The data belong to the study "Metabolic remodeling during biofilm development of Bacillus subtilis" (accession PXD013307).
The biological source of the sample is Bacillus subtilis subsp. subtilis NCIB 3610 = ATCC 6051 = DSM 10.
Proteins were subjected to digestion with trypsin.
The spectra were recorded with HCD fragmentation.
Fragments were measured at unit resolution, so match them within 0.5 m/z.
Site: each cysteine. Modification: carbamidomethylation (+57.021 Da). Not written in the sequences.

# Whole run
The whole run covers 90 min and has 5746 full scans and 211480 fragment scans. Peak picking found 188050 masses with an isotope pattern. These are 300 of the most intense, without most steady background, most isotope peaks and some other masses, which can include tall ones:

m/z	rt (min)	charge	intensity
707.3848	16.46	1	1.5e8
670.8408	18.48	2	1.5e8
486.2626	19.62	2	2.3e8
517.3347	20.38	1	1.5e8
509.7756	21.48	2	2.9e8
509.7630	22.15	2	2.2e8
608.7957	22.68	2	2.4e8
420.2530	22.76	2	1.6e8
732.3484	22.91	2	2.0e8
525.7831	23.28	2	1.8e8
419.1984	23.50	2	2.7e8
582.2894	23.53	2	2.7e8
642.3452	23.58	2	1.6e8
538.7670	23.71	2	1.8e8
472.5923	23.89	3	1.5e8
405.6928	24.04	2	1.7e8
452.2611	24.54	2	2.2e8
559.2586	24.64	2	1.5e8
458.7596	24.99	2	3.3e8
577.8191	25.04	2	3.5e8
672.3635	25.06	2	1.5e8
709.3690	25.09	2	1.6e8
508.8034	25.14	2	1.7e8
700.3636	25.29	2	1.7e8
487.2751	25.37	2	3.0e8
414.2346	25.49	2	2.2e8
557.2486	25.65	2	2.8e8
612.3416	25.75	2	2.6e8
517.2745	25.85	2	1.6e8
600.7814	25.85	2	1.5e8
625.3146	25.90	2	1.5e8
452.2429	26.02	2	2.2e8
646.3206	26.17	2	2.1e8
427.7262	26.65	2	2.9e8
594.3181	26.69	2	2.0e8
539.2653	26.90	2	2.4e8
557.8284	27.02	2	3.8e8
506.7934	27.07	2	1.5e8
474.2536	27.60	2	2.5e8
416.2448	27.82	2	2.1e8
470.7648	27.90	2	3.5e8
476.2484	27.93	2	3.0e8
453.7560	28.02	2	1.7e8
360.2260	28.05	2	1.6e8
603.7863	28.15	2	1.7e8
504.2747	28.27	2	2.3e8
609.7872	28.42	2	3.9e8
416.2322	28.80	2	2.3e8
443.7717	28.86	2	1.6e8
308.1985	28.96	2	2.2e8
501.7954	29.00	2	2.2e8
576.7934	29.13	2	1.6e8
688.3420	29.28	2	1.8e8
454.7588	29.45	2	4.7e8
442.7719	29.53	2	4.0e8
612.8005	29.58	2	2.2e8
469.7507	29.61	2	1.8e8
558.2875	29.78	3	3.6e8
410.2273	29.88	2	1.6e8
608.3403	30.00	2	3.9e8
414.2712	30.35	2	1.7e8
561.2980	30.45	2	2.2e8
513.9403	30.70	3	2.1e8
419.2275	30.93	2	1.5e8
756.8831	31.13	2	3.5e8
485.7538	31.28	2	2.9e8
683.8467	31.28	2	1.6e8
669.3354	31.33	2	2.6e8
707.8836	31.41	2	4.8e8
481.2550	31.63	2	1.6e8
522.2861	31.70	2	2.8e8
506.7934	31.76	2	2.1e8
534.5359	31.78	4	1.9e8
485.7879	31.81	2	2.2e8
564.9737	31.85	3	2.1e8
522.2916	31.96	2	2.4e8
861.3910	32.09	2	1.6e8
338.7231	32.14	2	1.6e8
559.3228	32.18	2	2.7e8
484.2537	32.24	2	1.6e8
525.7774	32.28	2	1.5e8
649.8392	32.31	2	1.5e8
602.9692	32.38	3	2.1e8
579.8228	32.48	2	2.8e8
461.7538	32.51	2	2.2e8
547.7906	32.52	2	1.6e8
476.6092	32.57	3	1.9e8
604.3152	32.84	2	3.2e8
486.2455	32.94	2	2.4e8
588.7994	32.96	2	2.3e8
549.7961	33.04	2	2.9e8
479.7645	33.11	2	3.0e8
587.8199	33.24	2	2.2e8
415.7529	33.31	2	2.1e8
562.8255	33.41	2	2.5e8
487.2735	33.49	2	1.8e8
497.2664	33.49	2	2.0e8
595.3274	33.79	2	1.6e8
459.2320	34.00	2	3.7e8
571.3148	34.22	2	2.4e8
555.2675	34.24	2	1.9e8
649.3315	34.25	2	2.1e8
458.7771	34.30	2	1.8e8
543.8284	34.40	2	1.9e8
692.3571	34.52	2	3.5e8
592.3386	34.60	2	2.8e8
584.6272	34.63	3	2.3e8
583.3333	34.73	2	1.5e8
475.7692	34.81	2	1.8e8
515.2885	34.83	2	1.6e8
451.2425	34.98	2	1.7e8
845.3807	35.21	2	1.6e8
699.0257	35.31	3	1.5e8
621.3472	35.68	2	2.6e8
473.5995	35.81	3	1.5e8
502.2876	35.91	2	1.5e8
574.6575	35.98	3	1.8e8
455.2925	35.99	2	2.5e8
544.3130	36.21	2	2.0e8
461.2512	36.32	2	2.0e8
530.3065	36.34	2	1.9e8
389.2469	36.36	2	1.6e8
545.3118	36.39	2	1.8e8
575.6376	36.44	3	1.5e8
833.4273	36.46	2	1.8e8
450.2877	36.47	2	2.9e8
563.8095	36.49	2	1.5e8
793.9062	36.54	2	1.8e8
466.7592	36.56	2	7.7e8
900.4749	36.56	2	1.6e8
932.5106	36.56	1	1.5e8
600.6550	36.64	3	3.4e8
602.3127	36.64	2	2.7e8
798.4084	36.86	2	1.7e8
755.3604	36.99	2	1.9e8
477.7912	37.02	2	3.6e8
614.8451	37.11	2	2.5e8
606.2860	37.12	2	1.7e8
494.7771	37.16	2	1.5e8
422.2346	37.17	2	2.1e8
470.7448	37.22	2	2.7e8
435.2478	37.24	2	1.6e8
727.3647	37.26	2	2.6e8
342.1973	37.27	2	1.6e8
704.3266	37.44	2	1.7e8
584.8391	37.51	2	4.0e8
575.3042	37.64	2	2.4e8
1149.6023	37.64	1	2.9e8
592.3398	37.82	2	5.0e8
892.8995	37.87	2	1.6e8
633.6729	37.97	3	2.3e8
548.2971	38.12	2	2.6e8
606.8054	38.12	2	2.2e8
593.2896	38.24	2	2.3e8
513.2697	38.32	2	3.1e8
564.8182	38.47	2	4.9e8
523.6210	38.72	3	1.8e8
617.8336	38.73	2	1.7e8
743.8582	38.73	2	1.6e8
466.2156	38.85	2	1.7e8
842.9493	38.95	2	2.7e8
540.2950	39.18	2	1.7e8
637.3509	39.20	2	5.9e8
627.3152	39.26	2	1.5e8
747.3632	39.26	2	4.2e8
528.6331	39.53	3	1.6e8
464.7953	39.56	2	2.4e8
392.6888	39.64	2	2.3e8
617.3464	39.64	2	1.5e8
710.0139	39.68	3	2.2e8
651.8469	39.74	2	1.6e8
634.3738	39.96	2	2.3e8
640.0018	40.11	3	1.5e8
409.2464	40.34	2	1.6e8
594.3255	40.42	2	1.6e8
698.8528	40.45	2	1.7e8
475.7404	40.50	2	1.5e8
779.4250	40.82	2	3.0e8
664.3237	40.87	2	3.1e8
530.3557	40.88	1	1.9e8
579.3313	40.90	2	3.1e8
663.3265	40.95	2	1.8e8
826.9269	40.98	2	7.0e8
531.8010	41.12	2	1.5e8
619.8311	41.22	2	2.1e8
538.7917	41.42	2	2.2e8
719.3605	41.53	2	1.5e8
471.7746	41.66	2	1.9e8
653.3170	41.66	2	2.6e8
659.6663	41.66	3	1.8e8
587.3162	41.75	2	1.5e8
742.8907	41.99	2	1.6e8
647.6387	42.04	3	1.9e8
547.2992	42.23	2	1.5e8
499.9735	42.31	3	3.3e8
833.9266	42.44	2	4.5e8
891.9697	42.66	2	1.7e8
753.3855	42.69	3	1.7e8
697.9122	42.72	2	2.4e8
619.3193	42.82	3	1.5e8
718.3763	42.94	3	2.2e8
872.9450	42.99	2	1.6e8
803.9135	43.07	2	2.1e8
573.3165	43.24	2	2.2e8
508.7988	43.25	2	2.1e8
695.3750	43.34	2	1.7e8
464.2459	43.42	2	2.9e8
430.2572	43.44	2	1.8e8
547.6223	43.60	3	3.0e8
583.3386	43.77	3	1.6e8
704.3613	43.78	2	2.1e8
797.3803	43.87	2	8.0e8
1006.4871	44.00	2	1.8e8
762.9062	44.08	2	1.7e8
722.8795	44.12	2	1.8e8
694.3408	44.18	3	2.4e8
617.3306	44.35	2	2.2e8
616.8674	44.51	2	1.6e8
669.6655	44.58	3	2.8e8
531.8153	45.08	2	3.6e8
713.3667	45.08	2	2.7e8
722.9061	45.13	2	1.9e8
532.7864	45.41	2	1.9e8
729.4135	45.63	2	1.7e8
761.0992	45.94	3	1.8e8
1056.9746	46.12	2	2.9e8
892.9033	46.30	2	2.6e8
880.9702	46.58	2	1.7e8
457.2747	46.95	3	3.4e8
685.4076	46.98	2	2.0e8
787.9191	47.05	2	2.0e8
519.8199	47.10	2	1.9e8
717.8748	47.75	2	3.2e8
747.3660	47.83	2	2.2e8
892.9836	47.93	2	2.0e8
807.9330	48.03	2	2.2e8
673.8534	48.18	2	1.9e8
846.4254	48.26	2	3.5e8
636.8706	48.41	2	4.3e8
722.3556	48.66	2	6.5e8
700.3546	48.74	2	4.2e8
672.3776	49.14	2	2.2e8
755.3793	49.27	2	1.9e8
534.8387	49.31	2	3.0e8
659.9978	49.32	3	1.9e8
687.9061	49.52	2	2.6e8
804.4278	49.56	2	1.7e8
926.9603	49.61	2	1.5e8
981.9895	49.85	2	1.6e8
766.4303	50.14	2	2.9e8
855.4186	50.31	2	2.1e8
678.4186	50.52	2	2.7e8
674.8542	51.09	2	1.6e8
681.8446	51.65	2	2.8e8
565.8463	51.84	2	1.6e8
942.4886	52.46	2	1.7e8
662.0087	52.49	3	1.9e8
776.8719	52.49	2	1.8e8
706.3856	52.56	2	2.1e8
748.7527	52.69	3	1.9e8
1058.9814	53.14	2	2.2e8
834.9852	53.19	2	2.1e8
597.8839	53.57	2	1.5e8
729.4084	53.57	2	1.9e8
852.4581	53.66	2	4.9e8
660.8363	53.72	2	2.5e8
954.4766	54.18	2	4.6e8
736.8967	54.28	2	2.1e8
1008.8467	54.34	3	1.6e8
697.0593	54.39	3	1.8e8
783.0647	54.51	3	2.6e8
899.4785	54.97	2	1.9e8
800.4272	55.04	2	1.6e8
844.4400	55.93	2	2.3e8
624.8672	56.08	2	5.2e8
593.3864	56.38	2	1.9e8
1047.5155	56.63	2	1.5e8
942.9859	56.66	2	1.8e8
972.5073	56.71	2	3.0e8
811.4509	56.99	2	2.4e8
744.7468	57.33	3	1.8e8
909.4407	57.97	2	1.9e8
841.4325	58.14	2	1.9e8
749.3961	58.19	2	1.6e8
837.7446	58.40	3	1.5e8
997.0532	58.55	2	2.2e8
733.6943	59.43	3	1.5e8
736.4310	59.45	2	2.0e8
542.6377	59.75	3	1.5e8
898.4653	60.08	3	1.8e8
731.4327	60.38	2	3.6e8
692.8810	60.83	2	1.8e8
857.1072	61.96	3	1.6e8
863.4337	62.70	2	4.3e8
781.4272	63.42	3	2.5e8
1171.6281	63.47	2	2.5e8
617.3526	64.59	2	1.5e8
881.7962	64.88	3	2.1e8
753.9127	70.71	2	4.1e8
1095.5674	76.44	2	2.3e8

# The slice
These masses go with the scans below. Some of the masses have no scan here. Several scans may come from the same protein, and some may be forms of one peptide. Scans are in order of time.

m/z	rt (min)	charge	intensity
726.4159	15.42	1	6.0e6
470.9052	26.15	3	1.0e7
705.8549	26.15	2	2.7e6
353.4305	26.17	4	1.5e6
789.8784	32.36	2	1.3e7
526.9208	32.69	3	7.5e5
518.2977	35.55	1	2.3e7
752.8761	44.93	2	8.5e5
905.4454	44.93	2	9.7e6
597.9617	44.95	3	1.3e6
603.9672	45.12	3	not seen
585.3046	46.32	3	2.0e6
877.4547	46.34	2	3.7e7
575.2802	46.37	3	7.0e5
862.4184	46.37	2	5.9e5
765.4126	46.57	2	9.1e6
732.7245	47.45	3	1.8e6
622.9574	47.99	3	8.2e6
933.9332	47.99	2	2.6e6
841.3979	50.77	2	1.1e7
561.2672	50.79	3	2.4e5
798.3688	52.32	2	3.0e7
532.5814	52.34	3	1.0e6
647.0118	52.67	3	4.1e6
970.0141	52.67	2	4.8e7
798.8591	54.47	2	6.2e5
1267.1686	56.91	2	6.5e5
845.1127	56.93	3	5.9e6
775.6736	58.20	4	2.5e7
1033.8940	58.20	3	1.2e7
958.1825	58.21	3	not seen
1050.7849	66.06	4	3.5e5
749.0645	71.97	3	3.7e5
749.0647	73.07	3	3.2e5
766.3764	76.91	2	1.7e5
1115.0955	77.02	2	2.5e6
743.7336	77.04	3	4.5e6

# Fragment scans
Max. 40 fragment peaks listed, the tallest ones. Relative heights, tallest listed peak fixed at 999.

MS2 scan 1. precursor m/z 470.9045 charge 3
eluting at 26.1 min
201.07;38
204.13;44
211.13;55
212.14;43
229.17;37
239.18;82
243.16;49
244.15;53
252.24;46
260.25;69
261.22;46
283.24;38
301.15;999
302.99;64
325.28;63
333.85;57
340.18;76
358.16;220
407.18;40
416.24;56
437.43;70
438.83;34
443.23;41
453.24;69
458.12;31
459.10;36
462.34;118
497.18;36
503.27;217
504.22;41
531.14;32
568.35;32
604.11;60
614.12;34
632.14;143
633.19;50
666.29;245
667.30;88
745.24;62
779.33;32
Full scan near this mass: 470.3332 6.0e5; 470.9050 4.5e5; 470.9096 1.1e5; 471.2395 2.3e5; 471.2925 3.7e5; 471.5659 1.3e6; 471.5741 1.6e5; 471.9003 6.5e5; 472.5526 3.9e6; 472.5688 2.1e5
Putative peptide: THDDYIYSLKR
Estimated confidence: almost certain, 99%
Protein: 2,3-dihydroxybenzoate-AMP ligase (dhbE, P40871)
Assigned peaks: 211.13 [a2], 239.18 [b2], 416.24 [y3], 503.27 [y4], 504.22 [y4 13C], 614.12 [b5-H2O], 632.14 [b5], 633.19 [b5 13C], 666.29 [y5], 667.30 [y5 13C], 745.24 [b6], 779.33 [y6]

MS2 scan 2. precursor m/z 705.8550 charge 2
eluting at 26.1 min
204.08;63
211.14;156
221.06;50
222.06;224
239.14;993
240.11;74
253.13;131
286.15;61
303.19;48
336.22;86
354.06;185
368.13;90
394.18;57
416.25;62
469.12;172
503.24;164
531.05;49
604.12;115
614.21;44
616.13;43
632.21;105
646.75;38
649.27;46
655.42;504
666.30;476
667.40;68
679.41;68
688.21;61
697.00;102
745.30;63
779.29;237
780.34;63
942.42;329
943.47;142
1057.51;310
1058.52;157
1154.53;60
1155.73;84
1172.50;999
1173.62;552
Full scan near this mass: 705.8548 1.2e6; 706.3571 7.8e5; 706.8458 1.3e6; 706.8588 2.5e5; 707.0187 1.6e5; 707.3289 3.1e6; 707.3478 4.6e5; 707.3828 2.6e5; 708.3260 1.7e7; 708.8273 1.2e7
Same neutral mass as scan 1, at another charge and at about the same time. The peaks in common include scan 1's b2, b5, b6, y3, y4, y5 and y6.
Putative peptide: THDDYIYSLKR
Estimated confidence: almost certain, 99%
Protein: 2,3-dihydroxybenzoate-AMP ligase (dhbE, P40871)
Assigned peaks: 211.14 [a2], 221.06 [b2-H2O], 222.06 [b2-NH3], 239.14 [b2], 286.15 [y2-NH3], 303.19 [y2], 354.06 [b3], 416.25 [y3], 469.12 [b4], 503.24 [y4], 604.12 [a5], 614.21 [b5-H2O], 632.21 [b5], 649.27 [y5-NH3], 655.42 [y10²⁺], 666.30 [y5], 667.40 [y5 13C], 697.00 [prec-H2O²⁺], 745.30 [b6], 779.29 [y6], 780.34 [y6 13C], 942.42 [y7], 943.47 [y7 13C], 1057.51 [y8], 1058.52 [y8 13C], 1154.53 [y9-H2O], 1172.50 [y9], 1173.62 [y9 13C]

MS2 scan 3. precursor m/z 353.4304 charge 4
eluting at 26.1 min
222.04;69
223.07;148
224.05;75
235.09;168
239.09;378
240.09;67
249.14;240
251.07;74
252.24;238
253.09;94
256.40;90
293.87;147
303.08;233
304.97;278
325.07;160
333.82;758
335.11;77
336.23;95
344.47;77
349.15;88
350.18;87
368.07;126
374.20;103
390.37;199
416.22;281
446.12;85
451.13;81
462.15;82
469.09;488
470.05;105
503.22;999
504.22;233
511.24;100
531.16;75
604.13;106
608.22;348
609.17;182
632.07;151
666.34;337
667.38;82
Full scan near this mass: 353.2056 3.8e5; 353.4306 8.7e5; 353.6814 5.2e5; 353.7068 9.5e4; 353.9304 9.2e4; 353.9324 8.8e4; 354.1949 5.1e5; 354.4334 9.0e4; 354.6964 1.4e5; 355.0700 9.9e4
The same neutral mass as scan 1, in a different charge state and at about the same time. Recurring here: that scan's b2, b5, y3, y4 and y5.
Putative peptide: THDDYIYSLKR
Estimated confidence: almost certain, 99%
Protein: 2,3-dihydroxybenzoate-AMP ligase (dhbE, P40871)
Assigned peaks: 235.09 [b4²⁺], 239.09 [b2], 252.24 [y4²⁺], 303.08 [y2], 333.82 [y5²⁺], 349.15 [prec-H2O⁴⁺], 390.37 [y6²⁺], 416.22 [y3], 451.13 [b4-H2O], 469.09 [b4], 470.05 [b4 13C], 503.22 [y4], 504.22 [y4 13C], 632.07 [b5], 666.34 [y5], 667.38 [y5 13C]

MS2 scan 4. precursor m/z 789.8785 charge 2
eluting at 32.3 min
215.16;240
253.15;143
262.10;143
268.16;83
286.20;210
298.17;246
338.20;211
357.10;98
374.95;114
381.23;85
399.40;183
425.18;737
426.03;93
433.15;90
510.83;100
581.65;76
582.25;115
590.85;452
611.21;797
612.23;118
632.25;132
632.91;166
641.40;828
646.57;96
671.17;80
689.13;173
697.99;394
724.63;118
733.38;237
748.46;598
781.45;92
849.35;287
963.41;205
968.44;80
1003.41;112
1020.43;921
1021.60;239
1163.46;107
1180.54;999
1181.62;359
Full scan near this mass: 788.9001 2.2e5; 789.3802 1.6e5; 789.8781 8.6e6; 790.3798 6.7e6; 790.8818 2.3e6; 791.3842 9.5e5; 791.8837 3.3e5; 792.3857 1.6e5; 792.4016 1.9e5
Putative peptide: IAITCGNTHWSYR
Estimated confidence: almost certain, 99%
Protein: 2,3-dihydroxybenzoate-AMP ligase (dhbE, P40871)
Assigned peaks: 298.17 [b3], 338.20 [y2], 381.23 [b4-H2O], 399.40 [b4], 425.18 [y3], 426.03 [y3 13C], 510.83 [y8²⁺], 581.65 [y9-H2O²⁺], 590.85 [y9²⁺], 611.21 [y4], 612.23 [y4 13C], 632.25 [y10-H2O²⁺], 641.40 [y10²⁺], 697.99 [y11²⁺], 733.38 [y12²⁺], 748.46 [y5], 849.35 [y6], 963.41 [y7], 968.44 [b9], 1003.41 [y8-NH3], 1020.43 [y8], 1021.60 [y8 13C], 1163.46 [y9-NH3], 1180.54 [y9], 1181.62 [y9 13C]

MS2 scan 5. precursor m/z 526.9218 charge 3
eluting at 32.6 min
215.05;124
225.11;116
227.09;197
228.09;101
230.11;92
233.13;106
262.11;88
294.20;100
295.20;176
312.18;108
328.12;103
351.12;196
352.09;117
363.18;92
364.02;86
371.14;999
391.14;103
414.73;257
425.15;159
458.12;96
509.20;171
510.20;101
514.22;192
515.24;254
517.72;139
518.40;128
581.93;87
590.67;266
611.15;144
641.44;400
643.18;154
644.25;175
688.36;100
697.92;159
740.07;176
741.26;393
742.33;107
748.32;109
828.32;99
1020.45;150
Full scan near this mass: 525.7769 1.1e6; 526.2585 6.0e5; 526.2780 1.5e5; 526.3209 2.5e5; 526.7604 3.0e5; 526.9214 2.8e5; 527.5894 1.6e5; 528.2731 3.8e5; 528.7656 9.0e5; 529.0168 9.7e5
The same neutral mass as scan 4, in a different charge state and at about the same time. Shared peaks include scan 4's y3, y4, y5, y8, y9²⁺, y10²⁺ and y11²⁺.
Putative peptide: IAITCGNTHWSYR
Estimated confidence: almost certain, 99%
Protein: 2,3-dihydroxybenzoate-AMP ligase (dhbE, P40871)
Assigned peaks: 371.14 [a4], 425.15 [y3], 590.67 [y9²⁺], 611.15 [y4], 641.44 [y10²⁺], 697.92 [y11²⁺], 748.32 [y5], 1020.45 [y8]

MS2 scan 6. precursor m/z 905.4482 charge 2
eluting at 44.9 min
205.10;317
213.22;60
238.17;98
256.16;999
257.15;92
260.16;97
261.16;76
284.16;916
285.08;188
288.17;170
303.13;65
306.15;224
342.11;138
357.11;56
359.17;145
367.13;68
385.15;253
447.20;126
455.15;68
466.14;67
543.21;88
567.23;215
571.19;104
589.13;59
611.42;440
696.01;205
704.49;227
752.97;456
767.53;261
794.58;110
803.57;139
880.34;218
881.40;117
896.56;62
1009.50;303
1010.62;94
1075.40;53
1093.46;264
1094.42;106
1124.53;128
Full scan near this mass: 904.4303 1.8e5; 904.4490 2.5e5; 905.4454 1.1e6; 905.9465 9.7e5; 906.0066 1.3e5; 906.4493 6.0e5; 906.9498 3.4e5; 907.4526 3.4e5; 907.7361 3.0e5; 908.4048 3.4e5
Putative peptide: GFTPWPDELAETYRK
Estimated confidence: almost certain, 99%
Protein: 2,3-dihydroxybenzoate-AMP ligase (dhbE, P40871)
Assigned peaks: 205.10 [b2], 288.17 [b3-H2O], 303.13 [y2], 306.15 [b3], 385.15 [b4-H2O], 466.14 [y3], 567.23 [y4], 571.19 [b5-H2O], 589.13 [b5], 611.42 [y10²⁺], 704.49 [y11²⁺], 752.97 [y12²⁺], 767.53 [y6], 794.58 [y13-H2O²⁺], 803.57 [y13²⁺], 880.34 [y7], 881.40 [y7 13C], 896.56 [prec-H2O²⁺], 1009.50 [y8], 1010.62 [y8 13C], 1124.53 [y9]

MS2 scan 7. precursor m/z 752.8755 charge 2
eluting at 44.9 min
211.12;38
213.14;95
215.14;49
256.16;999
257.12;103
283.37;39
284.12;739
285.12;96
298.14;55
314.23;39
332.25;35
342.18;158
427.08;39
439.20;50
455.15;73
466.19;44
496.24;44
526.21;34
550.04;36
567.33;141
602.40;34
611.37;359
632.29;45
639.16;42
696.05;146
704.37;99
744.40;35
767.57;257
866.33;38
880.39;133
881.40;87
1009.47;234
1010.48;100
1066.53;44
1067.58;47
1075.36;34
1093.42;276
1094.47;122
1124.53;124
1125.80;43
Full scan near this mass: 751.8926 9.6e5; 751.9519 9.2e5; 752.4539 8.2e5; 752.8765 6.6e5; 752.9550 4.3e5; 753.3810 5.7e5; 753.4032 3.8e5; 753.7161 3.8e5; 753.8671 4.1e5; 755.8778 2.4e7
Compared with scan 6, the neutral mass is about 305.15 Da lighter. The two peak together, so the shorter may have broken off the longer in the ion source. Shared peaks include that scan's y3, y4, y6, y7, y8, y9, y10²⁺ and y11²⁺. Moved by the same mass: that scan's b5 to 284.12 (b2 here).
Putative peptide: PWPDELAETYRK
Estimated confidence: almost certain, 99%
Protein: 2,3-dihydroxybenzoate-AMP ligase (dhbE, P40871)
Assigned peaks: 256.16 [a2], 284.12 [b2], 466.19 [y3], 496.24 [b4], 567.33 [y4], 602.40 [y10-H2O²⁺], 611.37 [y10²⁺], 704.37 [y11²⁺], 767.57 [y6], 880.39 [y7], 881.40 [y7 13C], 1009.47 [y8], 1010.48 [y8 13C], 1124.53 [y9]

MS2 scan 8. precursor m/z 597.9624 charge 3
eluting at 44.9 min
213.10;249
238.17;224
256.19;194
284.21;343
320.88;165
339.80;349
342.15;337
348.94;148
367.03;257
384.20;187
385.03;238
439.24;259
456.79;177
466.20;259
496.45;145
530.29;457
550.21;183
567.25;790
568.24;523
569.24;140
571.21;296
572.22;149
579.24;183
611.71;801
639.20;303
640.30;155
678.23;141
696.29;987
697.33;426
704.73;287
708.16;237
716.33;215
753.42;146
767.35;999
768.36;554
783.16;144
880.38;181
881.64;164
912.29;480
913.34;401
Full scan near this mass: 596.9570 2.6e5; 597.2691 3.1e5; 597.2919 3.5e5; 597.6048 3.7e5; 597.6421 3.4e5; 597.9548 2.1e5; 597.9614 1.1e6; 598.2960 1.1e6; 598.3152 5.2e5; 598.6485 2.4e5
Against scan 6, this peptide measures about 18.02 Da lighter. Shared peaks include that scan's y3, y4, y6, y7, y10²⁺ and y11²⁺. Moved by the same mass: scan 6's b5 to 571.21.
Putative peptide: GFT[Dehydrated]PWPDELAETYRK
Estimated confidence: more likely than not, 80%
Protein: 2,3-dihydroxybenzoate-AMP ligase (dhbE, P40871), if the peptide is right
Assigned peaks: 284.21 [y4²⁺], 367.03 [b4-H2O], 384.20 [y6²⁺], 385.03 [b4], 456.79 [b8²⁺], 466.20 [y3], 550.21 [y4-NH3], 567.25 [y4], 571.21 [b5], 572.22 [b5 13C], 611.71 [y10²⁺], 678.23 [y5-H2O], 696.29 [y5], 697.33 [y5 13C], 704.73 [y11²⁺], 767.35 [y6], 768.36 [y6 13C], 783.16 [b7], 880.38 [y7], 912.29 [b8]

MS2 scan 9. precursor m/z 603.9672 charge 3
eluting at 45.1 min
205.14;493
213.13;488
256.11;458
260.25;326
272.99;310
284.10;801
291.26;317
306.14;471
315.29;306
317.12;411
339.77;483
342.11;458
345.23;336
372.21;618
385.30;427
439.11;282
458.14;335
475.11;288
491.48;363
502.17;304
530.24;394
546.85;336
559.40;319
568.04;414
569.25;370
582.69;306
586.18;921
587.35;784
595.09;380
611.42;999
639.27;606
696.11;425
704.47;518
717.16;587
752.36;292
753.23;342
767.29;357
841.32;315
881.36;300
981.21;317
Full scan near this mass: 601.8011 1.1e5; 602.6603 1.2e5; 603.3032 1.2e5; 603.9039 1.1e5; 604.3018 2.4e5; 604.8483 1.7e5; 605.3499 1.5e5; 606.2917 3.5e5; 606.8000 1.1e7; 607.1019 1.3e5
Putative peptide: KGFTPWPDELAETYR
Estimated confidence: almost certain, 99%
Protein: 2,3-dihydroxybenzoate-AMP ligase (dhbE, P40871)
Assigned peaks: 439.11 [y3], 568.04 [y4], 586.18 [b10²⁺], 639.27 [y5], 717.16 [b6], 752.36 [y6], 841.32 [y14²⁺], 881.36 [y7]

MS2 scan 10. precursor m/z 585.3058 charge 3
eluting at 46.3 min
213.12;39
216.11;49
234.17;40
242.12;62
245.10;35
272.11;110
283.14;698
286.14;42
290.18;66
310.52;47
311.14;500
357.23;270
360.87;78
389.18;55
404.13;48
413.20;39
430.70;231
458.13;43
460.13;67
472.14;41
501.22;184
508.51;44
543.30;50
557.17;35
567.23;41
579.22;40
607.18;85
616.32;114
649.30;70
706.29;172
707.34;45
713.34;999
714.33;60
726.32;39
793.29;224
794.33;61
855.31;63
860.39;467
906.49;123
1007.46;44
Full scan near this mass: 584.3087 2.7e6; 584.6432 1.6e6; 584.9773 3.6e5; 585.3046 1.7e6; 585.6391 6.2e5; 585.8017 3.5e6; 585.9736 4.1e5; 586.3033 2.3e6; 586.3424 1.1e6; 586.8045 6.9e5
Putative peptide: SSDVAFLQLSGGSTGLSK
Estimated confidence: almost certain, 99%
Protein: 2,3-dihydroxybenzoate-AMP ligase (dhbE, P40871)
Assigned peaks: 216.11 [y2-H2O], 234.17 [y2], 272.11 [b3-H2O], 290.18 [b3], 389.18 [b4], 404.13 [y4], 460.13 [b5], 472.14 [b9-H2O²⁺], 607.18 [b6], 616.32 [b13-H2O²⁺], 649.30 [y7], 706.29 [y8], 707.34 [y8 13C], 793.29 [y9], 794.33 [y9 13C], 906.49 [y10]

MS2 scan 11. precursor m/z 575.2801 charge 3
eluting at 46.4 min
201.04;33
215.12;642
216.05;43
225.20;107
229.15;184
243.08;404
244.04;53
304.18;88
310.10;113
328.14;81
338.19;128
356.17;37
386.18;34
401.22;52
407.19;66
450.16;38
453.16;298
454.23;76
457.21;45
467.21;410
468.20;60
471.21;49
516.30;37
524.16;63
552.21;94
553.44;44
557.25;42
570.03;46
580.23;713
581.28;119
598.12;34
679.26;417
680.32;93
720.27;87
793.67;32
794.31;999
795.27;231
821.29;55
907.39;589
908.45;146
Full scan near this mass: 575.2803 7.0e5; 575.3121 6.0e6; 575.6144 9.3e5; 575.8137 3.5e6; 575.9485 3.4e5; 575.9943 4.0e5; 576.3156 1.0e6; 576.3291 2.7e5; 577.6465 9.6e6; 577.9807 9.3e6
Putative peptide: KNGCWAGETFGDLLR
Estimated confidence: highly likely, 90%
Protein: 2,3-dihydroxybenzoate-AMP ligase (dhbE, P40871)
Assigned peaks: 201.04 [y3²⁺], 215.12 [a2], 243.08 [b2], 401.22 [y3], 516.30 [y4], 720.27 [y6], 821.29 [y7]

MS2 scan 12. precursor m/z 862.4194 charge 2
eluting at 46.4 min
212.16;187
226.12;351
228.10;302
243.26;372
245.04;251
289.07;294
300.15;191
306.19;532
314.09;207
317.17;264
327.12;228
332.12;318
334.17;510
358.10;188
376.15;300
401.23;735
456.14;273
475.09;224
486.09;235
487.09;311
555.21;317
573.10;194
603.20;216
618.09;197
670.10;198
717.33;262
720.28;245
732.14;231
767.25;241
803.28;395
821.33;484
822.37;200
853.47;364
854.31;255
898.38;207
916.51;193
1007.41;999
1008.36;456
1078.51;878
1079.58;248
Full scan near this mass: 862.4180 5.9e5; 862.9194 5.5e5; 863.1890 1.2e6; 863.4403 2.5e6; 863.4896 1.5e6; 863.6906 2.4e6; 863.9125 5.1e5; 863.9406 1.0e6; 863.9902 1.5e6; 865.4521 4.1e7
The same neutral mass as scan 11, at another charge and at about the same time. The peaks in common include that scan's b2, y3, y6 and y7.
Putative peptide: KNGCWAGETFGDLLR
Estimated confidence: almost certain, 99%
Protein: 2,3-dihydroxybenzoate-AMP ligase (dhbE, P40871)
Assigned peaks: 226.12 [b2-NH3], 243.26 [b2], 300.15 [b3], 401.23 [y3], 573.10 [y5], 618.09 [a5], 717.33 [b6], 720.28 [y6], 821.33 [y7], 822.37 [y7 13C], 853.47 [prec-H2O²⁺], 1007.41 [y9], 1008.36 [y9 13C], 1078.51 [y10], 1079.58 [y10 13C]

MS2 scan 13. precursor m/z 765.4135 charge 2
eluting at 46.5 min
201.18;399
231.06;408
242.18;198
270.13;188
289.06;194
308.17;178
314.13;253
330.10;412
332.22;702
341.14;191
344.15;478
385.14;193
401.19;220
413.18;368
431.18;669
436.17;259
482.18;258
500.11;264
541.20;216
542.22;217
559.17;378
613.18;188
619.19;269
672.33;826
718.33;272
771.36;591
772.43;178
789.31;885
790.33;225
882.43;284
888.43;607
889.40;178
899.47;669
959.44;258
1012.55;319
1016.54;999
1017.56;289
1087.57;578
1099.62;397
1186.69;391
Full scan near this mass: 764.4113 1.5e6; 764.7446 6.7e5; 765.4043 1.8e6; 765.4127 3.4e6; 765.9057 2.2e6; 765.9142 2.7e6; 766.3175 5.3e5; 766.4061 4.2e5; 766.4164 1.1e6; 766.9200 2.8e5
Putative peptide: DDLSSLQVLQVGGAK
Estimated confidence: almost certain, 99%
Protein: 2,3-dihydroxybenzoate-AMP ligase (dhbE, P40871)
Assigned peaks: 231.06 [b2], 314.13 [y4-H2O], 332.22 [y4], 344.15 [b3], 413.18 [b4-H2O or y5-H2O], 431.18 [b4 or y5], 500.11 [b5-H2O], 541.20 [y6-H2O or y11-H2O²⁺], 542.22 [y6-NH3], 559.17 [y6], 613.18 [b6-H2O], 672.33 [y7], 771.36 [y8], 772.43 [y8 13C], 882.43 [y9-NH3], 899.47 [y9], 1012.55 [y10], 1099.62 [y11], 1186.69 [y12]

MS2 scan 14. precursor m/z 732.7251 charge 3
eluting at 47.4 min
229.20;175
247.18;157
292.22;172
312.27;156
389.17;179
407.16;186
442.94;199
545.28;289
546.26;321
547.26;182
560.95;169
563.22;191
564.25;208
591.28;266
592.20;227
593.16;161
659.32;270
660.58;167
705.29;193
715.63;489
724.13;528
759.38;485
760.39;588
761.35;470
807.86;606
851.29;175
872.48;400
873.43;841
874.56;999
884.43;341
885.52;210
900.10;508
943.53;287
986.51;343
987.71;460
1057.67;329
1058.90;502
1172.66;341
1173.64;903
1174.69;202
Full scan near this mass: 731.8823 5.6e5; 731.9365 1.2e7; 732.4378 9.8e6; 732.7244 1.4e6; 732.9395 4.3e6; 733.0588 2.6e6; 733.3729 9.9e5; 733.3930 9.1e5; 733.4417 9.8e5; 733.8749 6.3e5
Putative peptide: VVLSPSPSPDDAFPLIEREK
Estimated confidence: highly likely, 90%
Protein: 2,3-dihydroxybenzoate-AMP ligase (dhbE, P40871)
Assigned peaks: 292.22 [b6²⁺], 312.27 [b3], 442.94 [y7²⁺], 705.29 [b14²⁺], 715.63 [y12²⁺], 759.38 [y13²⁺], 807.86 [y14²⁺], 851.29 [y15²⁺], 884.43 [y7], 885.52 [y7 13C]

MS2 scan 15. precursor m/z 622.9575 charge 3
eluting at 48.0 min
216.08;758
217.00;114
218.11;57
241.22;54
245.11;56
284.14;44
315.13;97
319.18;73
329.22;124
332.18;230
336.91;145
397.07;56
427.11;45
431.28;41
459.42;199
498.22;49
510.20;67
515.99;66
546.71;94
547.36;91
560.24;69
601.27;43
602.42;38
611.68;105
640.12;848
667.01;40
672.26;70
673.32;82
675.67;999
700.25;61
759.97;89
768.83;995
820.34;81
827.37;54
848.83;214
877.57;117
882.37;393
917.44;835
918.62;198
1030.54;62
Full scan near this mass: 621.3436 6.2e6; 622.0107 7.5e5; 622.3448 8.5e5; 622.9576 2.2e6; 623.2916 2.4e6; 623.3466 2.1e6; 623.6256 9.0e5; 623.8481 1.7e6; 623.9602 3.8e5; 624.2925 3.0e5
Putative peptide: NGCWAGETFGDLLRDR
Estimated confidence: highly likely, 90%
Protein: 2,3-dihydroxybenzoate-AMP ligase (dhbE, P40871)
Assigned peaks: 315.13 [b3-NH3], 332.18 [b3], 336.91 [y5²⁺], 427.11 [y11³⁺], 546.71 [y9²⁺], 611.68 [y10²⁺], 640.12 [y11²⁺], 672.26 [y5], 675.67 [y12²⁺], 768.83 [y13²⁺], 827.37 [y7-NH3], 848.83 [y14²⁺]

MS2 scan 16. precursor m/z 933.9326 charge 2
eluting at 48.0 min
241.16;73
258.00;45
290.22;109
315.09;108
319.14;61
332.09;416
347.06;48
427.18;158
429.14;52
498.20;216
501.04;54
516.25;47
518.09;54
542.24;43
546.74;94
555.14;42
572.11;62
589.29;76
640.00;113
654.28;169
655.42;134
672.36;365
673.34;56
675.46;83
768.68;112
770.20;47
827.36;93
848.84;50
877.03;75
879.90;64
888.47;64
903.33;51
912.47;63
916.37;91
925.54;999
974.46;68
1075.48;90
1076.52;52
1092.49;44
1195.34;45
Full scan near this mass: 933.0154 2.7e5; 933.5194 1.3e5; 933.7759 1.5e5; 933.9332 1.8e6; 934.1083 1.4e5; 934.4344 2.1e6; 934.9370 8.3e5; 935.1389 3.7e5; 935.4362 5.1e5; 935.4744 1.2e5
The same neutral mass as scan 15, in a different charge state and at about the same time. The peaks in common include scan 15's b3, y5, y9²⁺, y11²⁺, y12²⁺ and y13²⁺.
Putative peptide: NGCWAGETFGDLLRDR
Estimated confidence: almost certain, 99%
Protein: 2,3-dihydroxybenzoate-AMP ligase (dhbE, P40871)
Assigned peaks: 290.22 [y2], 315.09 [b3-NH3], 332.09 [b3], 429.14 [y3-NH3], 501.04 [b4-NH3], 518.09 [b4], 542.24 [y4-NH3], 546.74 [y9²⁺], 572.11 [b5-NH3], 589.29 [b5], 640.00 [y11²⁺], 654.28 [y5-H2O], 672.36 [y5], 673.34 [y5 13C], 675.46 [y12²⁺], 768.68 [y13²⁺], 827.36 [y7-NH3], 877.03 [y15²⁺], 974.46 [y8-NH3], 1075.48 [y9-NH3], 1076.52 [y9-NH3 13C], 1092.49 [y9], 1195.34 [b11]

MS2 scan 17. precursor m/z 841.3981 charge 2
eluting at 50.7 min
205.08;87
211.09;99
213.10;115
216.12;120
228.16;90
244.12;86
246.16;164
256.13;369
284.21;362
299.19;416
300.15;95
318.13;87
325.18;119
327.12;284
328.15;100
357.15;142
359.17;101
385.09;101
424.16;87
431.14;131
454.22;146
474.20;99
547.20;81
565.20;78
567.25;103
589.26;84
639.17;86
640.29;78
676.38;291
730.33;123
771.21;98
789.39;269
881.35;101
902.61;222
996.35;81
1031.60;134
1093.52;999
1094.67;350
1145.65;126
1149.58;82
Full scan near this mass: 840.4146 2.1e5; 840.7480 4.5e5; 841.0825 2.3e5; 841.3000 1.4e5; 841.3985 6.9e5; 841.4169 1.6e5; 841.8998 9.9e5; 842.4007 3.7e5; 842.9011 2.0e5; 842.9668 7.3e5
Relative to scan 9, the neutral mass is about 128.10 Da lighter. Shared peaks include scan 9's y5 and y7. Moved by the same mass: that scan's b6 to 589.26 (b5 here).
Putative peptide: GFTPWPDELAETYR
Estimated confidence: highly likely, 90%
Protein: 2,3-dihydroxybenzoate-AMP ligase (dhbE, P40871)
Assigned peaks: 205.08 [b2], 385.09 [b4-H2O], 547.20 [y9²⁺], 589.26 [b5], 639.17 [y5], 881.35 [y7], 996.35 [y8], 1093.52 [y9], 1094.67 [y9 13C]

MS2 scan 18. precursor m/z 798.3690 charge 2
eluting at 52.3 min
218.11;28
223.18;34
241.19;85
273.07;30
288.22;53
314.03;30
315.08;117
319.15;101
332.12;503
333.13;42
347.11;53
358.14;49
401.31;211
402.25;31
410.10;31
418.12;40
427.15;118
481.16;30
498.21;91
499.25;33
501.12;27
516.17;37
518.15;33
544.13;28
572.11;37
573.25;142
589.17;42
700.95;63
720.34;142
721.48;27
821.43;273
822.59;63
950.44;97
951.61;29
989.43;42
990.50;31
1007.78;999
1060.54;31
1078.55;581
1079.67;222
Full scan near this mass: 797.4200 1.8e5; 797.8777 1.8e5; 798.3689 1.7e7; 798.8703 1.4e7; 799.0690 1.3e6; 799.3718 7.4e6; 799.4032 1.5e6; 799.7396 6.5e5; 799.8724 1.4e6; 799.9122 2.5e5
Relative to scan 11, this peptide measures about 128.10 Da lighter. The peaks in common include scan 11's y3, y4, y6 and y7.
Putative peptide: NGCWAGETFGDLLR
Estimated confidence: almost certain, 99%
Protein: 2,3-dihydroxybenzoate-AMP ligase (dhbE, P40871)
Assigned peaks: 288.22 [y2], 314.03 [b3-H2O], 315.08 [b3-NH3], 332.12 [b3], 401.31 [y3], 402.25 [y3 13C], 498.21 [y4-H2O], 501.12 [b4-NH3], 516.17 [y4], 518.15 [b4], 572.11 [b5-NH3], 573.25 [y5], 589.17 [b5], 720.34 [y6], 721.48 [y6 13C], 821.43 [y7], 822.59 [y7 13C], 950.44 [y8], 951.61 [y8 13C], 989.43 [y9-H2O], 1060.54 [y10-H2O], 1078.55 [y10], 1079.67 [y10 13C]

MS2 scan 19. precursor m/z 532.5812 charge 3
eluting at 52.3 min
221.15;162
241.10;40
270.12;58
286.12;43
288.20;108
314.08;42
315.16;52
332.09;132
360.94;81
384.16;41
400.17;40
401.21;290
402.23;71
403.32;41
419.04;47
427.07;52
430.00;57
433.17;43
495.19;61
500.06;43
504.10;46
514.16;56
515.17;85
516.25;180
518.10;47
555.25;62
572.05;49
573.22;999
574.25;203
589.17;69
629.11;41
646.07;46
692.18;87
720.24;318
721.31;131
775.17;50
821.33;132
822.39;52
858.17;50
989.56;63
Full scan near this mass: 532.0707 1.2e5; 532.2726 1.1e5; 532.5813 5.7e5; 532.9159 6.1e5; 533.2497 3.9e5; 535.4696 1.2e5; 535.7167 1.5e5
The same neutral mass as scan 18, in a different charge state and at about the same time. Shared peaks include that scan's b4, b5, y2, y3, y4, y5, y6 and y7.
Putative peptide: NGCWAGETFGDLLR
Estimated confidence: almost certain, 99%
Protein: 2,3-dihydroxybenzoate-AMP ligase (dhbE, P40871)
Assigned peaks: 270.12 [y2-H2O], 288.20 [y2], 314.08 [b3-H2O], 332.09 [b3], 360.94 [y6²⁺], 384.16 [y3-NH3], 401.21 [y3], 495.19 [y9-H2O²⁺], 500.06 [b4-H2O], 516.25 [y4], 518.10 [b4], 555.25 [y5-H2O], 572.05 [b5-NH3], 573.22 [y5], 574.25 [y5 13C], 589.17 [b5], 629.11 [b6-NH3], 720.24 [y6], 721.31 [y6 13C], 775.17 [b7], 821.33 [y7], 822.39 [y7 13C]

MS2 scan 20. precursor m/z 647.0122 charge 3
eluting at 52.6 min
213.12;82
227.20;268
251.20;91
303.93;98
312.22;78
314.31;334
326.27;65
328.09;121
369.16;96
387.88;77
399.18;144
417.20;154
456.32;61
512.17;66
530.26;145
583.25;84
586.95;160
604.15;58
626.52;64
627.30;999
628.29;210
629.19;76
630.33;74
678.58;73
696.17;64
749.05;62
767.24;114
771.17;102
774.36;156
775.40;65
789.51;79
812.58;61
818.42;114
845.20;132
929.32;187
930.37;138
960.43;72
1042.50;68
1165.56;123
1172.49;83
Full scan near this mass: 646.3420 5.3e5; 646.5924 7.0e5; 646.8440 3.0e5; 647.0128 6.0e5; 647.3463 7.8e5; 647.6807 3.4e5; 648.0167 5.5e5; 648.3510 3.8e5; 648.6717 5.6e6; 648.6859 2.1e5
Compared with scan 14, this peptide measures about 257.14 Da lighter. Recurring here: scan 14's b3. Moved by the same mass, divided by the ion's charge: scan 14's y7 to 627.30 (y5 here), y7²⁺ to 314.31 (y5²⁺ here), y12²⁺ to 586.95 (y10²⁺ here).
Putative peptide: VVLSPSPSPDDAFPLIER
Estimated confidence: almost certain, 99%
Protein: 2,3-dihydroxybenzoate-AMP ligase (dhbE, P40871)
Assigned peaks: 312.22 [b3], 314.31 [y5²⁺], 387.88 [y6²⁺], 399.18 [b4], 417.20 [y3], 512.17 [y4-H2O], 530.26 [y4], 583.25 [b6 or b12²⁺], 586.95 [y10²⁺], 627.30 [y5], 628.29 [y5 13C], 696.17 [b14-H2O²⁺], 767.24 [b8], 771.17 [y14²⁺], 774.36 [y6], 775.40 [y6 13C], 818.42 [b16²⁺], 960.43 [y8], 1165.56 [b12], 1172.49 [y10]

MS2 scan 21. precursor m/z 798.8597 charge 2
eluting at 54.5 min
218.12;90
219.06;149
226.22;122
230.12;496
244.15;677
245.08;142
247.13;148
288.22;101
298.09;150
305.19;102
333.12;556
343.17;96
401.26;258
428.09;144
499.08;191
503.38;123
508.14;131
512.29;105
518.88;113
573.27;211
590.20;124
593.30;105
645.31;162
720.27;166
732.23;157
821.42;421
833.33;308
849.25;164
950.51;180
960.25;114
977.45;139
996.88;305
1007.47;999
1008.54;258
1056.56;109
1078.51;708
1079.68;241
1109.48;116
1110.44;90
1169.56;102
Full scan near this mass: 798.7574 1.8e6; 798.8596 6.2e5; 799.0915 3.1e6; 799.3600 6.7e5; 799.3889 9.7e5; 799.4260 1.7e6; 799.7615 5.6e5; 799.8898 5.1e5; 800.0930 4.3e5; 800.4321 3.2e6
Compared with scan 18, the neutral mass is about 0.98 Da heavier. Recurring here: that scan's y2, y3, y5, y6, y7, y8 and y10.
Putative peptide: N[Deamidated]GCWAGETFGDLLR
Estimated confidence: highly likely, 95%
Protein: 2,3-dihydroxybenzoate-AMP ligase (dhbE, P40871)
Assigned peaks: 288.22 [y2], 305.19 [a3], 333.12 [b3], 401.26 [y3], 573.27 [y5], 590.20 [b5], 720.27 [y6], 821.42 [y7], 849.25 [a8], 950.51 [y8], 1007.47 [y9], 1008.54 [y9 13C], 1078.51 [y10], 1079.68 [y10 13C]

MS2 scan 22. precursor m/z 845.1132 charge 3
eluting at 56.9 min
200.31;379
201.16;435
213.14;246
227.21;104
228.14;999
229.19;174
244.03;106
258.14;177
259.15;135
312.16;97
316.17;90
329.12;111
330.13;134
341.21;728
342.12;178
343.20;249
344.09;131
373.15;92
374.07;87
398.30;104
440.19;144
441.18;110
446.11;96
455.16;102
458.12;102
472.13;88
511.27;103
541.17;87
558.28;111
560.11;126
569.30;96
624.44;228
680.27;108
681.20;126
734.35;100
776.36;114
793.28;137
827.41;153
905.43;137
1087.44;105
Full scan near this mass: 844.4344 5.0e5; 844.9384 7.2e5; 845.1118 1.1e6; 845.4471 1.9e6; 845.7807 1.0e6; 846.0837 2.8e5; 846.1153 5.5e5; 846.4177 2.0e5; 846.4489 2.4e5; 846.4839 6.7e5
Putative peptide: NIIVAGEAEEFLPLEDLHAEPVK
Estimated confidence: almost certain, 99%
Protein: 2,3-dihydroxybenzoate-AMP ligase (dhbE, P40871)
Assigned peaks: 228.14 [b2 or y2-H2O], 341.21 [b3], 343.20 [y3], 440.19 [b4], 455.16 [y4-NH3 or y8²⁺], 472.13 [y4], 511.27 [b5], 624.44 [y11²⁺], 680.27 [y6], 681.20 [y12²⁺], 776.36 [y7-NH3], 793.28 [y7]

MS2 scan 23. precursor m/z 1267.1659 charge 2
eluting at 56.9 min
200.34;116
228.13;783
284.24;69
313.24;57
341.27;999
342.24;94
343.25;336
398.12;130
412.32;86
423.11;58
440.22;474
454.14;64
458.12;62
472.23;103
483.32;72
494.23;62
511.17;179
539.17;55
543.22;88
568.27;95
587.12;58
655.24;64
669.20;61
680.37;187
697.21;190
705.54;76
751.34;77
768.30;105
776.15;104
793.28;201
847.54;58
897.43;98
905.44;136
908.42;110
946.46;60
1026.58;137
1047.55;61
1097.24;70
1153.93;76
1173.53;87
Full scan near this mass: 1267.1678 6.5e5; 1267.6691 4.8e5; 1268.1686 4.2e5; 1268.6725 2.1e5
Same neutral mass as scan 22, at another charge and at about the same time. The peaks in common include that scan's b3, b4, b5, y3, y4 and y7.
Putative peptide: NIIVAGEAEEFLPLEDLHAEPVK
Estimated confidence: almost certain, 99%
Protein: 2,3-dihydroxybenzoate-AMP ligase (dhbE, P40871)
Assigned peaks: 200.34 [a2], 228.13 [b2], 313.24 [a3], 341.27 [b3], 343.25 [y3], 412.32 [a4], 423.11 [b4-NH3], 440.22 [b4], 454.14 [y4-H2O], 472.23 [y4], 483.32 [a5], 494.23 [b5-NH3], 511.17 [b5], 543.22 [y5], 568.27 [b6], 669.20 [a7], 680.37 [y6 or b7-NH3], 697.21 [b7], 751.34 [b8-NH3], 768.30 [b8], 793.28 [y7], 897.43 [b9], 908.42 [y8], 1026.58 [b10], 1047.55 [y19²⁺], 1097.24 [y20²⁺], 1173.53 [b11]

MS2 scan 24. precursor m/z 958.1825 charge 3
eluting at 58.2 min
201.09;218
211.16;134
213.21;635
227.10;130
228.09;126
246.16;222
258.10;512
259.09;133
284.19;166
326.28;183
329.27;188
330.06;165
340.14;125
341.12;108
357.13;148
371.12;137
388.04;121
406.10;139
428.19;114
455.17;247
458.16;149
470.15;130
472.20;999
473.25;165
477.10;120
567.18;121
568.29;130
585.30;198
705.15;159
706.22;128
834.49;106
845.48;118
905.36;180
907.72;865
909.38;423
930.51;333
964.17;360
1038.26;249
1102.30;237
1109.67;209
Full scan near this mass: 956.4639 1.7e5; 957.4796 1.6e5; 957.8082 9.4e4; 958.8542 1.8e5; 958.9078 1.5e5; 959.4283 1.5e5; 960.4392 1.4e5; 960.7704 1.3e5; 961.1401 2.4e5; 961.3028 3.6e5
Putative peptide: IVAGEAEEFLPLEDLHAEPVKLPEVK
Estimated confidence: almost certain, 99%
Protein: 2,3-dihydroxybenzoate-AMP ligase (dhbE, P40871)
Assigned peaks: 213.21 [b2], 246.16 [y2], 284.19 [b3], 357.13 [y3-H2O or y6²⁺], 455.17 [y4-NH3 or y8²⁺], 470.15 [b5], 472.20 [y4], 473.25 [y4 13C], 568.29 [y5-NH3], 585.30 [y5], 907.72 [y16²⁺], 964.17 [y17²⁺], 1102.30 [y19²⁺], 1109.67 [y10]

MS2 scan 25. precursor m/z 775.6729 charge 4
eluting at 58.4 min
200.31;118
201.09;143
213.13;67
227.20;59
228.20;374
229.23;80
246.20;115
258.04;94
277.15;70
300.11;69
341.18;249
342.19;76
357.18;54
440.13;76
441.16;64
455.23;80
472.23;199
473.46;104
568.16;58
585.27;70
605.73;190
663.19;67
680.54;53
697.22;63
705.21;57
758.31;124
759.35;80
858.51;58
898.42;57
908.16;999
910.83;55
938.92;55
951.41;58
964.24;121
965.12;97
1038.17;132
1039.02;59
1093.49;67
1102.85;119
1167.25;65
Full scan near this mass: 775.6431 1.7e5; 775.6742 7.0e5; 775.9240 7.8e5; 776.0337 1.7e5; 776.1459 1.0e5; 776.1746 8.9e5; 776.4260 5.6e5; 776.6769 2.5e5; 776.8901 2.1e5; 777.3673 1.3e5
Against scan 24, this peptide measures about 227.14 Da heavier. Shared peaks include that scan's y2, y4, y5 and y17²⁺. Shifted by that mass: scan 24's b2 to 440.13 (b4 here), b5 to 697.22 (b7 here).
Putative peptide: NIIVAGEAEEFLPLEDLHAEPVKLPEVK
Estimated confidence: almost certain, 99%
Protein: 2,3-dihydroxybenzoate-AMP ligase (dhbE, P40871)
Assigned peaks: 228.20 [b2 or y2-H2O], 246.20 [y2], 341.18 [b3], 440.13 [b4], 455.23 [y4-NH3 or y8²⁺], 472.23 [y4], 585.27 [y5], 605.73 [y16³⁺], 697.22 [b7], 898.42 [y16-H2O²⁺], 964.24 [y17²⁺]

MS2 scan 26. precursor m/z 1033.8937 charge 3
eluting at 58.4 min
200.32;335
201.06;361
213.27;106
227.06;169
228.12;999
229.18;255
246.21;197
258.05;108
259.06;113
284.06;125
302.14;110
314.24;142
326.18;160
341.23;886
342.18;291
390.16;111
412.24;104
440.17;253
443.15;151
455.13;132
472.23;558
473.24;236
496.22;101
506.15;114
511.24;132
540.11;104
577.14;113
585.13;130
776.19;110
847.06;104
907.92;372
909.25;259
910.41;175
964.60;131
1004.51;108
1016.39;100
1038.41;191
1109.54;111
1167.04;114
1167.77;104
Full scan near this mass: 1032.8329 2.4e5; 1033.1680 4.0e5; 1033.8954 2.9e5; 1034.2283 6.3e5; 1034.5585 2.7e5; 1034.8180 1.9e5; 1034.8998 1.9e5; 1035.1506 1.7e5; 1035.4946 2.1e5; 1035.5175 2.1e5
Same neutral mass as scan 25, in a different charge state and at about the same time. The peaks in common include scan 25's b3, b4, y2, y4 and y5.
Putative peptide: NIIVAGEAEEFLPLEDLHAEPVKLPEVK
Estimated confidence: highly likely, 90%
Protein: 2,3-dihydroxybenzoate-AMP ligase (dhbE, P40871)
Assigned peaks: 200.32 [a2], 228.12 [b2 or y2-H2O], 246.21 [y2], 341.23 [b3], 412.24 [a4], 440.17 [b4], 455.13 [y4-NH3 or y8²⁺], 472.23 [y4], 473.24 [y4 13C], 511.24 [b5], 585.13 [y5], 907.92 [y16²⁺], 909.25 [b25³⁺ or y8], 1038.41 [y9], 1109.54 [y10], 1167.04 [y20²⁺]

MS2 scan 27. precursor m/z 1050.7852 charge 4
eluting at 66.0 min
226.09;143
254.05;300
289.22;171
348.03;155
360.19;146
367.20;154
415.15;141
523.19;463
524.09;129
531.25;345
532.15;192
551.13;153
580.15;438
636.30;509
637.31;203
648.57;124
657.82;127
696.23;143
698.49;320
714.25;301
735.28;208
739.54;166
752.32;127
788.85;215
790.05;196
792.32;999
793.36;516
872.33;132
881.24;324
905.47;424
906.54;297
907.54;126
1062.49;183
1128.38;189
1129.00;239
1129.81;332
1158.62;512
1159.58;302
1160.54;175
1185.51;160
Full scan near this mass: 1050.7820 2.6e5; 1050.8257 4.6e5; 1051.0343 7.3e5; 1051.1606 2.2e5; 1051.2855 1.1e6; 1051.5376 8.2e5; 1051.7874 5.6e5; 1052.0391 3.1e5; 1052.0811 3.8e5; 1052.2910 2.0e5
Putative peptide: SVEVCWLDHSTVYLAALPMAHNYPLSSPGVLGVLYAGGR
Estimated confidence: highly likely, 90%
Protein: 2,3-dihydroxybenzoate-AMP ligase (dhbE, P40871)
Assigned peaks: 289.22 [y3], 360.19 [y4], 415.15 [b4], 523.19 [y5], 524.09 [y5 13C], 531.25 [y11²⁺], 636.30 [y6], 637.31 [y6 13C], 657.82 [b11²⁺], 735.28 [y7], 788.85 [b13²⁺], 792.32 [y8], 793.36 [y8 13C], 905.47 [y9], 906.54 [y9 13C], 1129.00 [y22²⁺], 1158.62 [y12], 1159.58 [y12 13C], 1185.51 [a10 or y23²⁺]

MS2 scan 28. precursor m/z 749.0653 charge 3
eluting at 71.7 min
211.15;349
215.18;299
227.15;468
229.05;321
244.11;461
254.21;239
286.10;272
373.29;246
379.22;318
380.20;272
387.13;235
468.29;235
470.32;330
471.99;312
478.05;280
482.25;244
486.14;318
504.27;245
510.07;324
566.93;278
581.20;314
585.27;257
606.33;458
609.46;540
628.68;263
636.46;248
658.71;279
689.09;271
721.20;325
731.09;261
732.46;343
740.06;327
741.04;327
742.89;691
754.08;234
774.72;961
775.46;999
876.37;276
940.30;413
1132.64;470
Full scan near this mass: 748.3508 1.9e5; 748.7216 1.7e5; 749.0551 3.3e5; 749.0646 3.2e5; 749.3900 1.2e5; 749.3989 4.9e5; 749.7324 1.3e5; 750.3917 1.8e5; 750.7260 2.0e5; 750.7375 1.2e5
Putative peptide: VTITALVPPLAMVWM[Oxidation]DAASSR
Estimated confidence: less likely, 30%
Other candidates: VTITALVPPLAM[Oxidation]VWMDAASSR (less likely, 10%)
Protein: 2,3-dihydroxybenzoate-AMP ligase (dhbE, P40871), if the peptide is right
Assigned peaks, assuming the first: 286.10 [a3], 468.29 [b5-H2O], 470.32 [y8²⁺], 486.14 [b5], 585.27 [y10²⁺], 606.33 [y6], 774.72 [y14²⁺], 940.30 [b18-H2O²⁺]

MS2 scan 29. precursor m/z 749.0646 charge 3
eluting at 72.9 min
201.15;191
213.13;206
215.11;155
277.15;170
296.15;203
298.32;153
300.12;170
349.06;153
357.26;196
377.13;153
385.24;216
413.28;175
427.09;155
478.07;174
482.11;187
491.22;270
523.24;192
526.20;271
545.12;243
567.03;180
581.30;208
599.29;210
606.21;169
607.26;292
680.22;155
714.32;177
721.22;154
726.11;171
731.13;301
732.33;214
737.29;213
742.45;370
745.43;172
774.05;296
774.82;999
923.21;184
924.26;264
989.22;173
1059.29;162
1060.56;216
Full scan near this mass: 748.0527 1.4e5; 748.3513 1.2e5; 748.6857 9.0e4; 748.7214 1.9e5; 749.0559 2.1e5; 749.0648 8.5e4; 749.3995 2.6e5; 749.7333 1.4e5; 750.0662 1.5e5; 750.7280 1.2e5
Putative peptide: VTITALVPPLAM[Oxidation]VWMDAASSR
Estimated confidence: highly likely, 90%
Protein: 2,3-dihydroxybenzoate-AMP ligase (dhbE, P40871)
Assigned peaks: 201.15 [b2], 296.15 [b3-H2O], 349.06 [y3], 491.22 [y5], 581.30 [b6-H2O], 599.29 [b6], 606.21 [y6], 726.11 [y13²⁺], 737.29 [y7], 774.82 [y14²⁺], 923.21 [y8]

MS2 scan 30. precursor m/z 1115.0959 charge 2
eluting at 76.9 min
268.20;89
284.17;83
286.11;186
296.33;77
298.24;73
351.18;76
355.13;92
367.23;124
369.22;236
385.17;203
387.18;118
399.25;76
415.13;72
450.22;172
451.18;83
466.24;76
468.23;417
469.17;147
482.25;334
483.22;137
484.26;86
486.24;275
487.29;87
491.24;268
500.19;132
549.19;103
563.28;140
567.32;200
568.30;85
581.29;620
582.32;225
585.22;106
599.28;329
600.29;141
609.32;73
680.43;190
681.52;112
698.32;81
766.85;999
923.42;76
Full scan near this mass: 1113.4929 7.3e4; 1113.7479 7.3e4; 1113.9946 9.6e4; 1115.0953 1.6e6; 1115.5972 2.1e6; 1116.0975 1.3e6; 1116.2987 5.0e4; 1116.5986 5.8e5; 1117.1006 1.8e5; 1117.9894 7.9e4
Relative to scan 29, this peptide measures about 15.99 Da lighter. Shared peaks include scan 29's b6, y5 and y8. Moved by the same mass, divided by the ion's charge: that scan's y14²⁺ to 766.85.
Putative peptide: VTITALVPPLAMVWMDAASSR
Estimated confidence: highly likely, 90%
Protein: 2,3-dihydroxybenzoate-AMP ligase (dhbE, P40871)
Assigned peaks: 286.11 [a3], 296.33 [b3-H2O], 387.18 [a4], 415.13 [b4], 468.23 [b5-H2O], 469.17 [b5-H2O 13C], 486.24 [b5], 487.29 [b5 13C], 491.24 [y5], 581.29 [b6-H2O], 582.32 [b6-H2O 13C], 599.28 [b6], 600.29 [b6 13C], 680.43 [b7-H2O], 698.32 [b7], 766.85 [y14²⁺], 923.42 [y8]

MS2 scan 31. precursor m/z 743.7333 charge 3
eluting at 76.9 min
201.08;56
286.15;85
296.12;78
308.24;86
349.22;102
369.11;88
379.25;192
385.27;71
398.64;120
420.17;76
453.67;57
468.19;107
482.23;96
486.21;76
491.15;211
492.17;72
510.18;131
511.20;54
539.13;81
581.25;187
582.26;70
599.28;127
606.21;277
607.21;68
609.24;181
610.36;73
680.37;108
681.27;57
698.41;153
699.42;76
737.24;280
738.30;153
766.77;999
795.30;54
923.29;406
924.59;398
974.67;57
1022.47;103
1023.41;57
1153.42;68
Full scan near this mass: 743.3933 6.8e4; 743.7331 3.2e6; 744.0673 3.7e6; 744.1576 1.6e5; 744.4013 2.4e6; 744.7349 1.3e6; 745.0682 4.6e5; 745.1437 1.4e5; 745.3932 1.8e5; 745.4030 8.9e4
The same neutral mass as scan 30, in a different charge state and at about the same time. Recurring here: scan 30's b5, b6, b7, y5, y8 and y14²⁺.
Putative peptide: VTITALVPPLAMVWMDAASSR
Estimated confidence: almost certain, 99%
Protein: 2,3-dihydroxybenzoate-AMP ligase (dhbE, P40871)
Assigned peaks: 201.08 [b2], 286.15 [a3], 296.12 [b3-H2O], 349.22 [y3], 369.11 [y7²⁺], 420.17 [y4], 468.19 [b5-H2O], 486.21 [b5], 491.15 [y5], 492.17 [y5 13C], 539.13 [b11²⁺], 581.25 [b6-H2O], 582.26 [b6-H2O 13C], 599.28 [b6], 606.21 [y6], 607.21 [y6 13C], 680.37 [b7-H2O], 681.27 [b7-H2O 13C], 698.41 [b7], 699.42 [b7 13C], 737.24 [y7], 738.30 [y7 13C], 766.77 [y14²⁺], 795.30 [b8], 923.29 [y8], 1022.47 [y9], 1023.41 [y9 13C], 1153.42 [y10]

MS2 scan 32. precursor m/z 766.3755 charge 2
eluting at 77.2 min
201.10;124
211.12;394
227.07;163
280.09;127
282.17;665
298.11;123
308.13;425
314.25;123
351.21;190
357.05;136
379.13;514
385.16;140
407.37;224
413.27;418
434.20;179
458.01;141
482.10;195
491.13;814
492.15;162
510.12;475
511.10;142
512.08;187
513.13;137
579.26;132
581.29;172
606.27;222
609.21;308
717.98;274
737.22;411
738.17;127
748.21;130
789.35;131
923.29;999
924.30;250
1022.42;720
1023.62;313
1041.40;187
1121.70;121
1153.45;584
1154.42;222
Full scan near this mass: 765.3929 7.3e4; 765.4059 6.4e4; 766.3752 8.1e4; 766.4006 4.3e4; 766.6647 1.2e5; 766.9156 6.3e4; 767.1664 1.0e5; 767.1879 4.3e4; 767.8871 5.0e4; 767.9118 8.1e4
Compared with scan 31, this peptide measures about 697.44 Da lighter. The peaks in common include that scan's y5, y6, y7, y8, y9 and y10.
Putative peptide: PPLAMVWMDAASSR
Estimated confidence: almost certain, 99%
Protein: 2,3-dihydroxybenzoate-AMP ligase (dhbE, P40871)
Assigned peaks: 280.09 [a3], 308.13 [b3], 351.21 [a4], 379.13 [b4], 482.10 [a5], 491.13 [y5], 510.12 [b5], 511.10 [b5 13C], 581.29 [a6], 606.27 [y6], 609.21 [b6], 717.98 [y13²⁺], 737.22 [y7], 738.17 [y7 13C], 923.29 [y8], 924.30 [y8 13C], 1022.42 [y9], 1023.62 [y9 13C], 1041.40 [b9], 1153.45 [y10], 1154.42 [y10 13C]

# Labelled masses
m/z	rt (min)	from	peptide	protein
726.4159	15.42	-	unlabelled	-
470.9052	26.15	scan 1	THDDYIYSLKR	dhbE
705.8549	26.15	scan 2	THDDYIYSLKR	dhbE
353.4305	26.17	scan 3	THDDYIYSLKR	dhbE
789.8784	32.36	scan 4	IAITCGNTHWSYR	dhbE
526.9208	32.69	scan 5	IAITCGNTHWSYR	dhbE
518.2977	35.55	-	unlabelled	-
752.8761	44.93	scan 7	PWPDELAETYRK	dhbE
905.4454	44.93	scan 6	GFTPWPDELAETYRK	dhbE
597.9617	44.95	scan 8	GFT[Dehydrated]PWPDELAETYRK (uncertain)	dhbE, if the peptide is right
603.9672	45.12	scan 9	KGFTPWPDELAETYR	dhbE
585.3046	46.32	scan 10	SSDVAFLQLSGGSTGLSK	dhbE
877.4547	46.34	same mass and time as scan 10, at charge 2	SSDVAFLQLSGGSTGLSK	dhbE
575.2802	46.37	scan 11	KNGCWAGETFGDLLR	dhbE
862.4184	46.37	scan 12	KNGCWAGETFGDLLR	dhbE
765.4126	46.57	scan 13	DDLSSLQVLQVGGAK	dhbE
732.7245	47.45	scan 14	VVLSPSPSPDDAFPLIEREK	dhbE
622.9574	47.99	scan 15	NGCWAGETFGDLLRDR	dhbE
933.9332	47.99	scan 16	NGCWAGETFGDLLRDR	dhbE
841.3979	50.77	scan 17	GFTPWPDELAETYR	dhbE
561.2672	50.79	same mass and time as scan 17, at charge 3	GFTPWPDELAETYR	dhbE
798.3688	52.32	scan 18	NGCWAGETFGDLLR	dhbE
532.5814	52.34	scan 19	NGCWAGETFGDLLR	dhbE
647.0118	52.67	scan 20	VVLSPSPSPDDAFPLIER	dhbE
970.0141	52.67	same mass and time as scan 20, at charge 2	VVLSPSPSPDDAFPLIER	dhbE
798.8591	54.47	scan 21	N[Deamidated]GCWAGETFGDLLR	dhbE
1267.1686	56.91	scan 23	NIIVAGEAEEFLPLEDLHAEPVK	dhbE
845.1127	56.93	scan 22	NIIVAGEAEEFLPLEDLHAEPVK	dhbE
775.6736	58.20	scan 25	NIIVAGEAEEFLPLEDLHAEPVKLPEVK	dhbE
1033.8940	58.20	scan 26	NIIVAGEAEEFLPLEDLHAEPVKLPEVK	dhbE
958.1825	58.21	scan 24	IVAGEAEEFLPLEDLHAEPVKLPEVK	dhbE
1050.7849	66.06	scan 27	SVEVCWLDHSTVYLAALPMAHNYPLSSPGVLGVLYAGGR	dhbE
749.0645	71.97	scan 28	VTITALVPPLAMVWM[Oxidation]DAASSR (only a guess)	dhbE, if the peptide is right
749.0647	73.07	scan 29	VTITALVPPLAM[Oxidation]VWMDAASSR	dhbE
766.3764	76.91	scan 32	PPLAMVWMDAASSR	dhbE
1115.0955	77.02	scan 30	VTITALVPPLAMVWMDAASSR	dhbE
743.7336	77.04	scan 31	VTITALVPPLAMVWMDAASSR	dhbE

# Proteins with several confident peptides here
- Scans 1, 2, 3, 4, 5, 6, 7, 9, 10, 11, 12, 13, 14, 15, 16, 17, 18, 19, 20, 21, 22, 23, 24, 25, 26, 27, 29, 30, 31 and 32: 19 peptides of 2,3-dihydroxybenzoate-AMP ligase (dhbE, P40871). These scans cover residues 3-34, 42-54, 153-198, 203-293 and 295-309 of its 539 residues. Scans 8 and 28 may belong here too.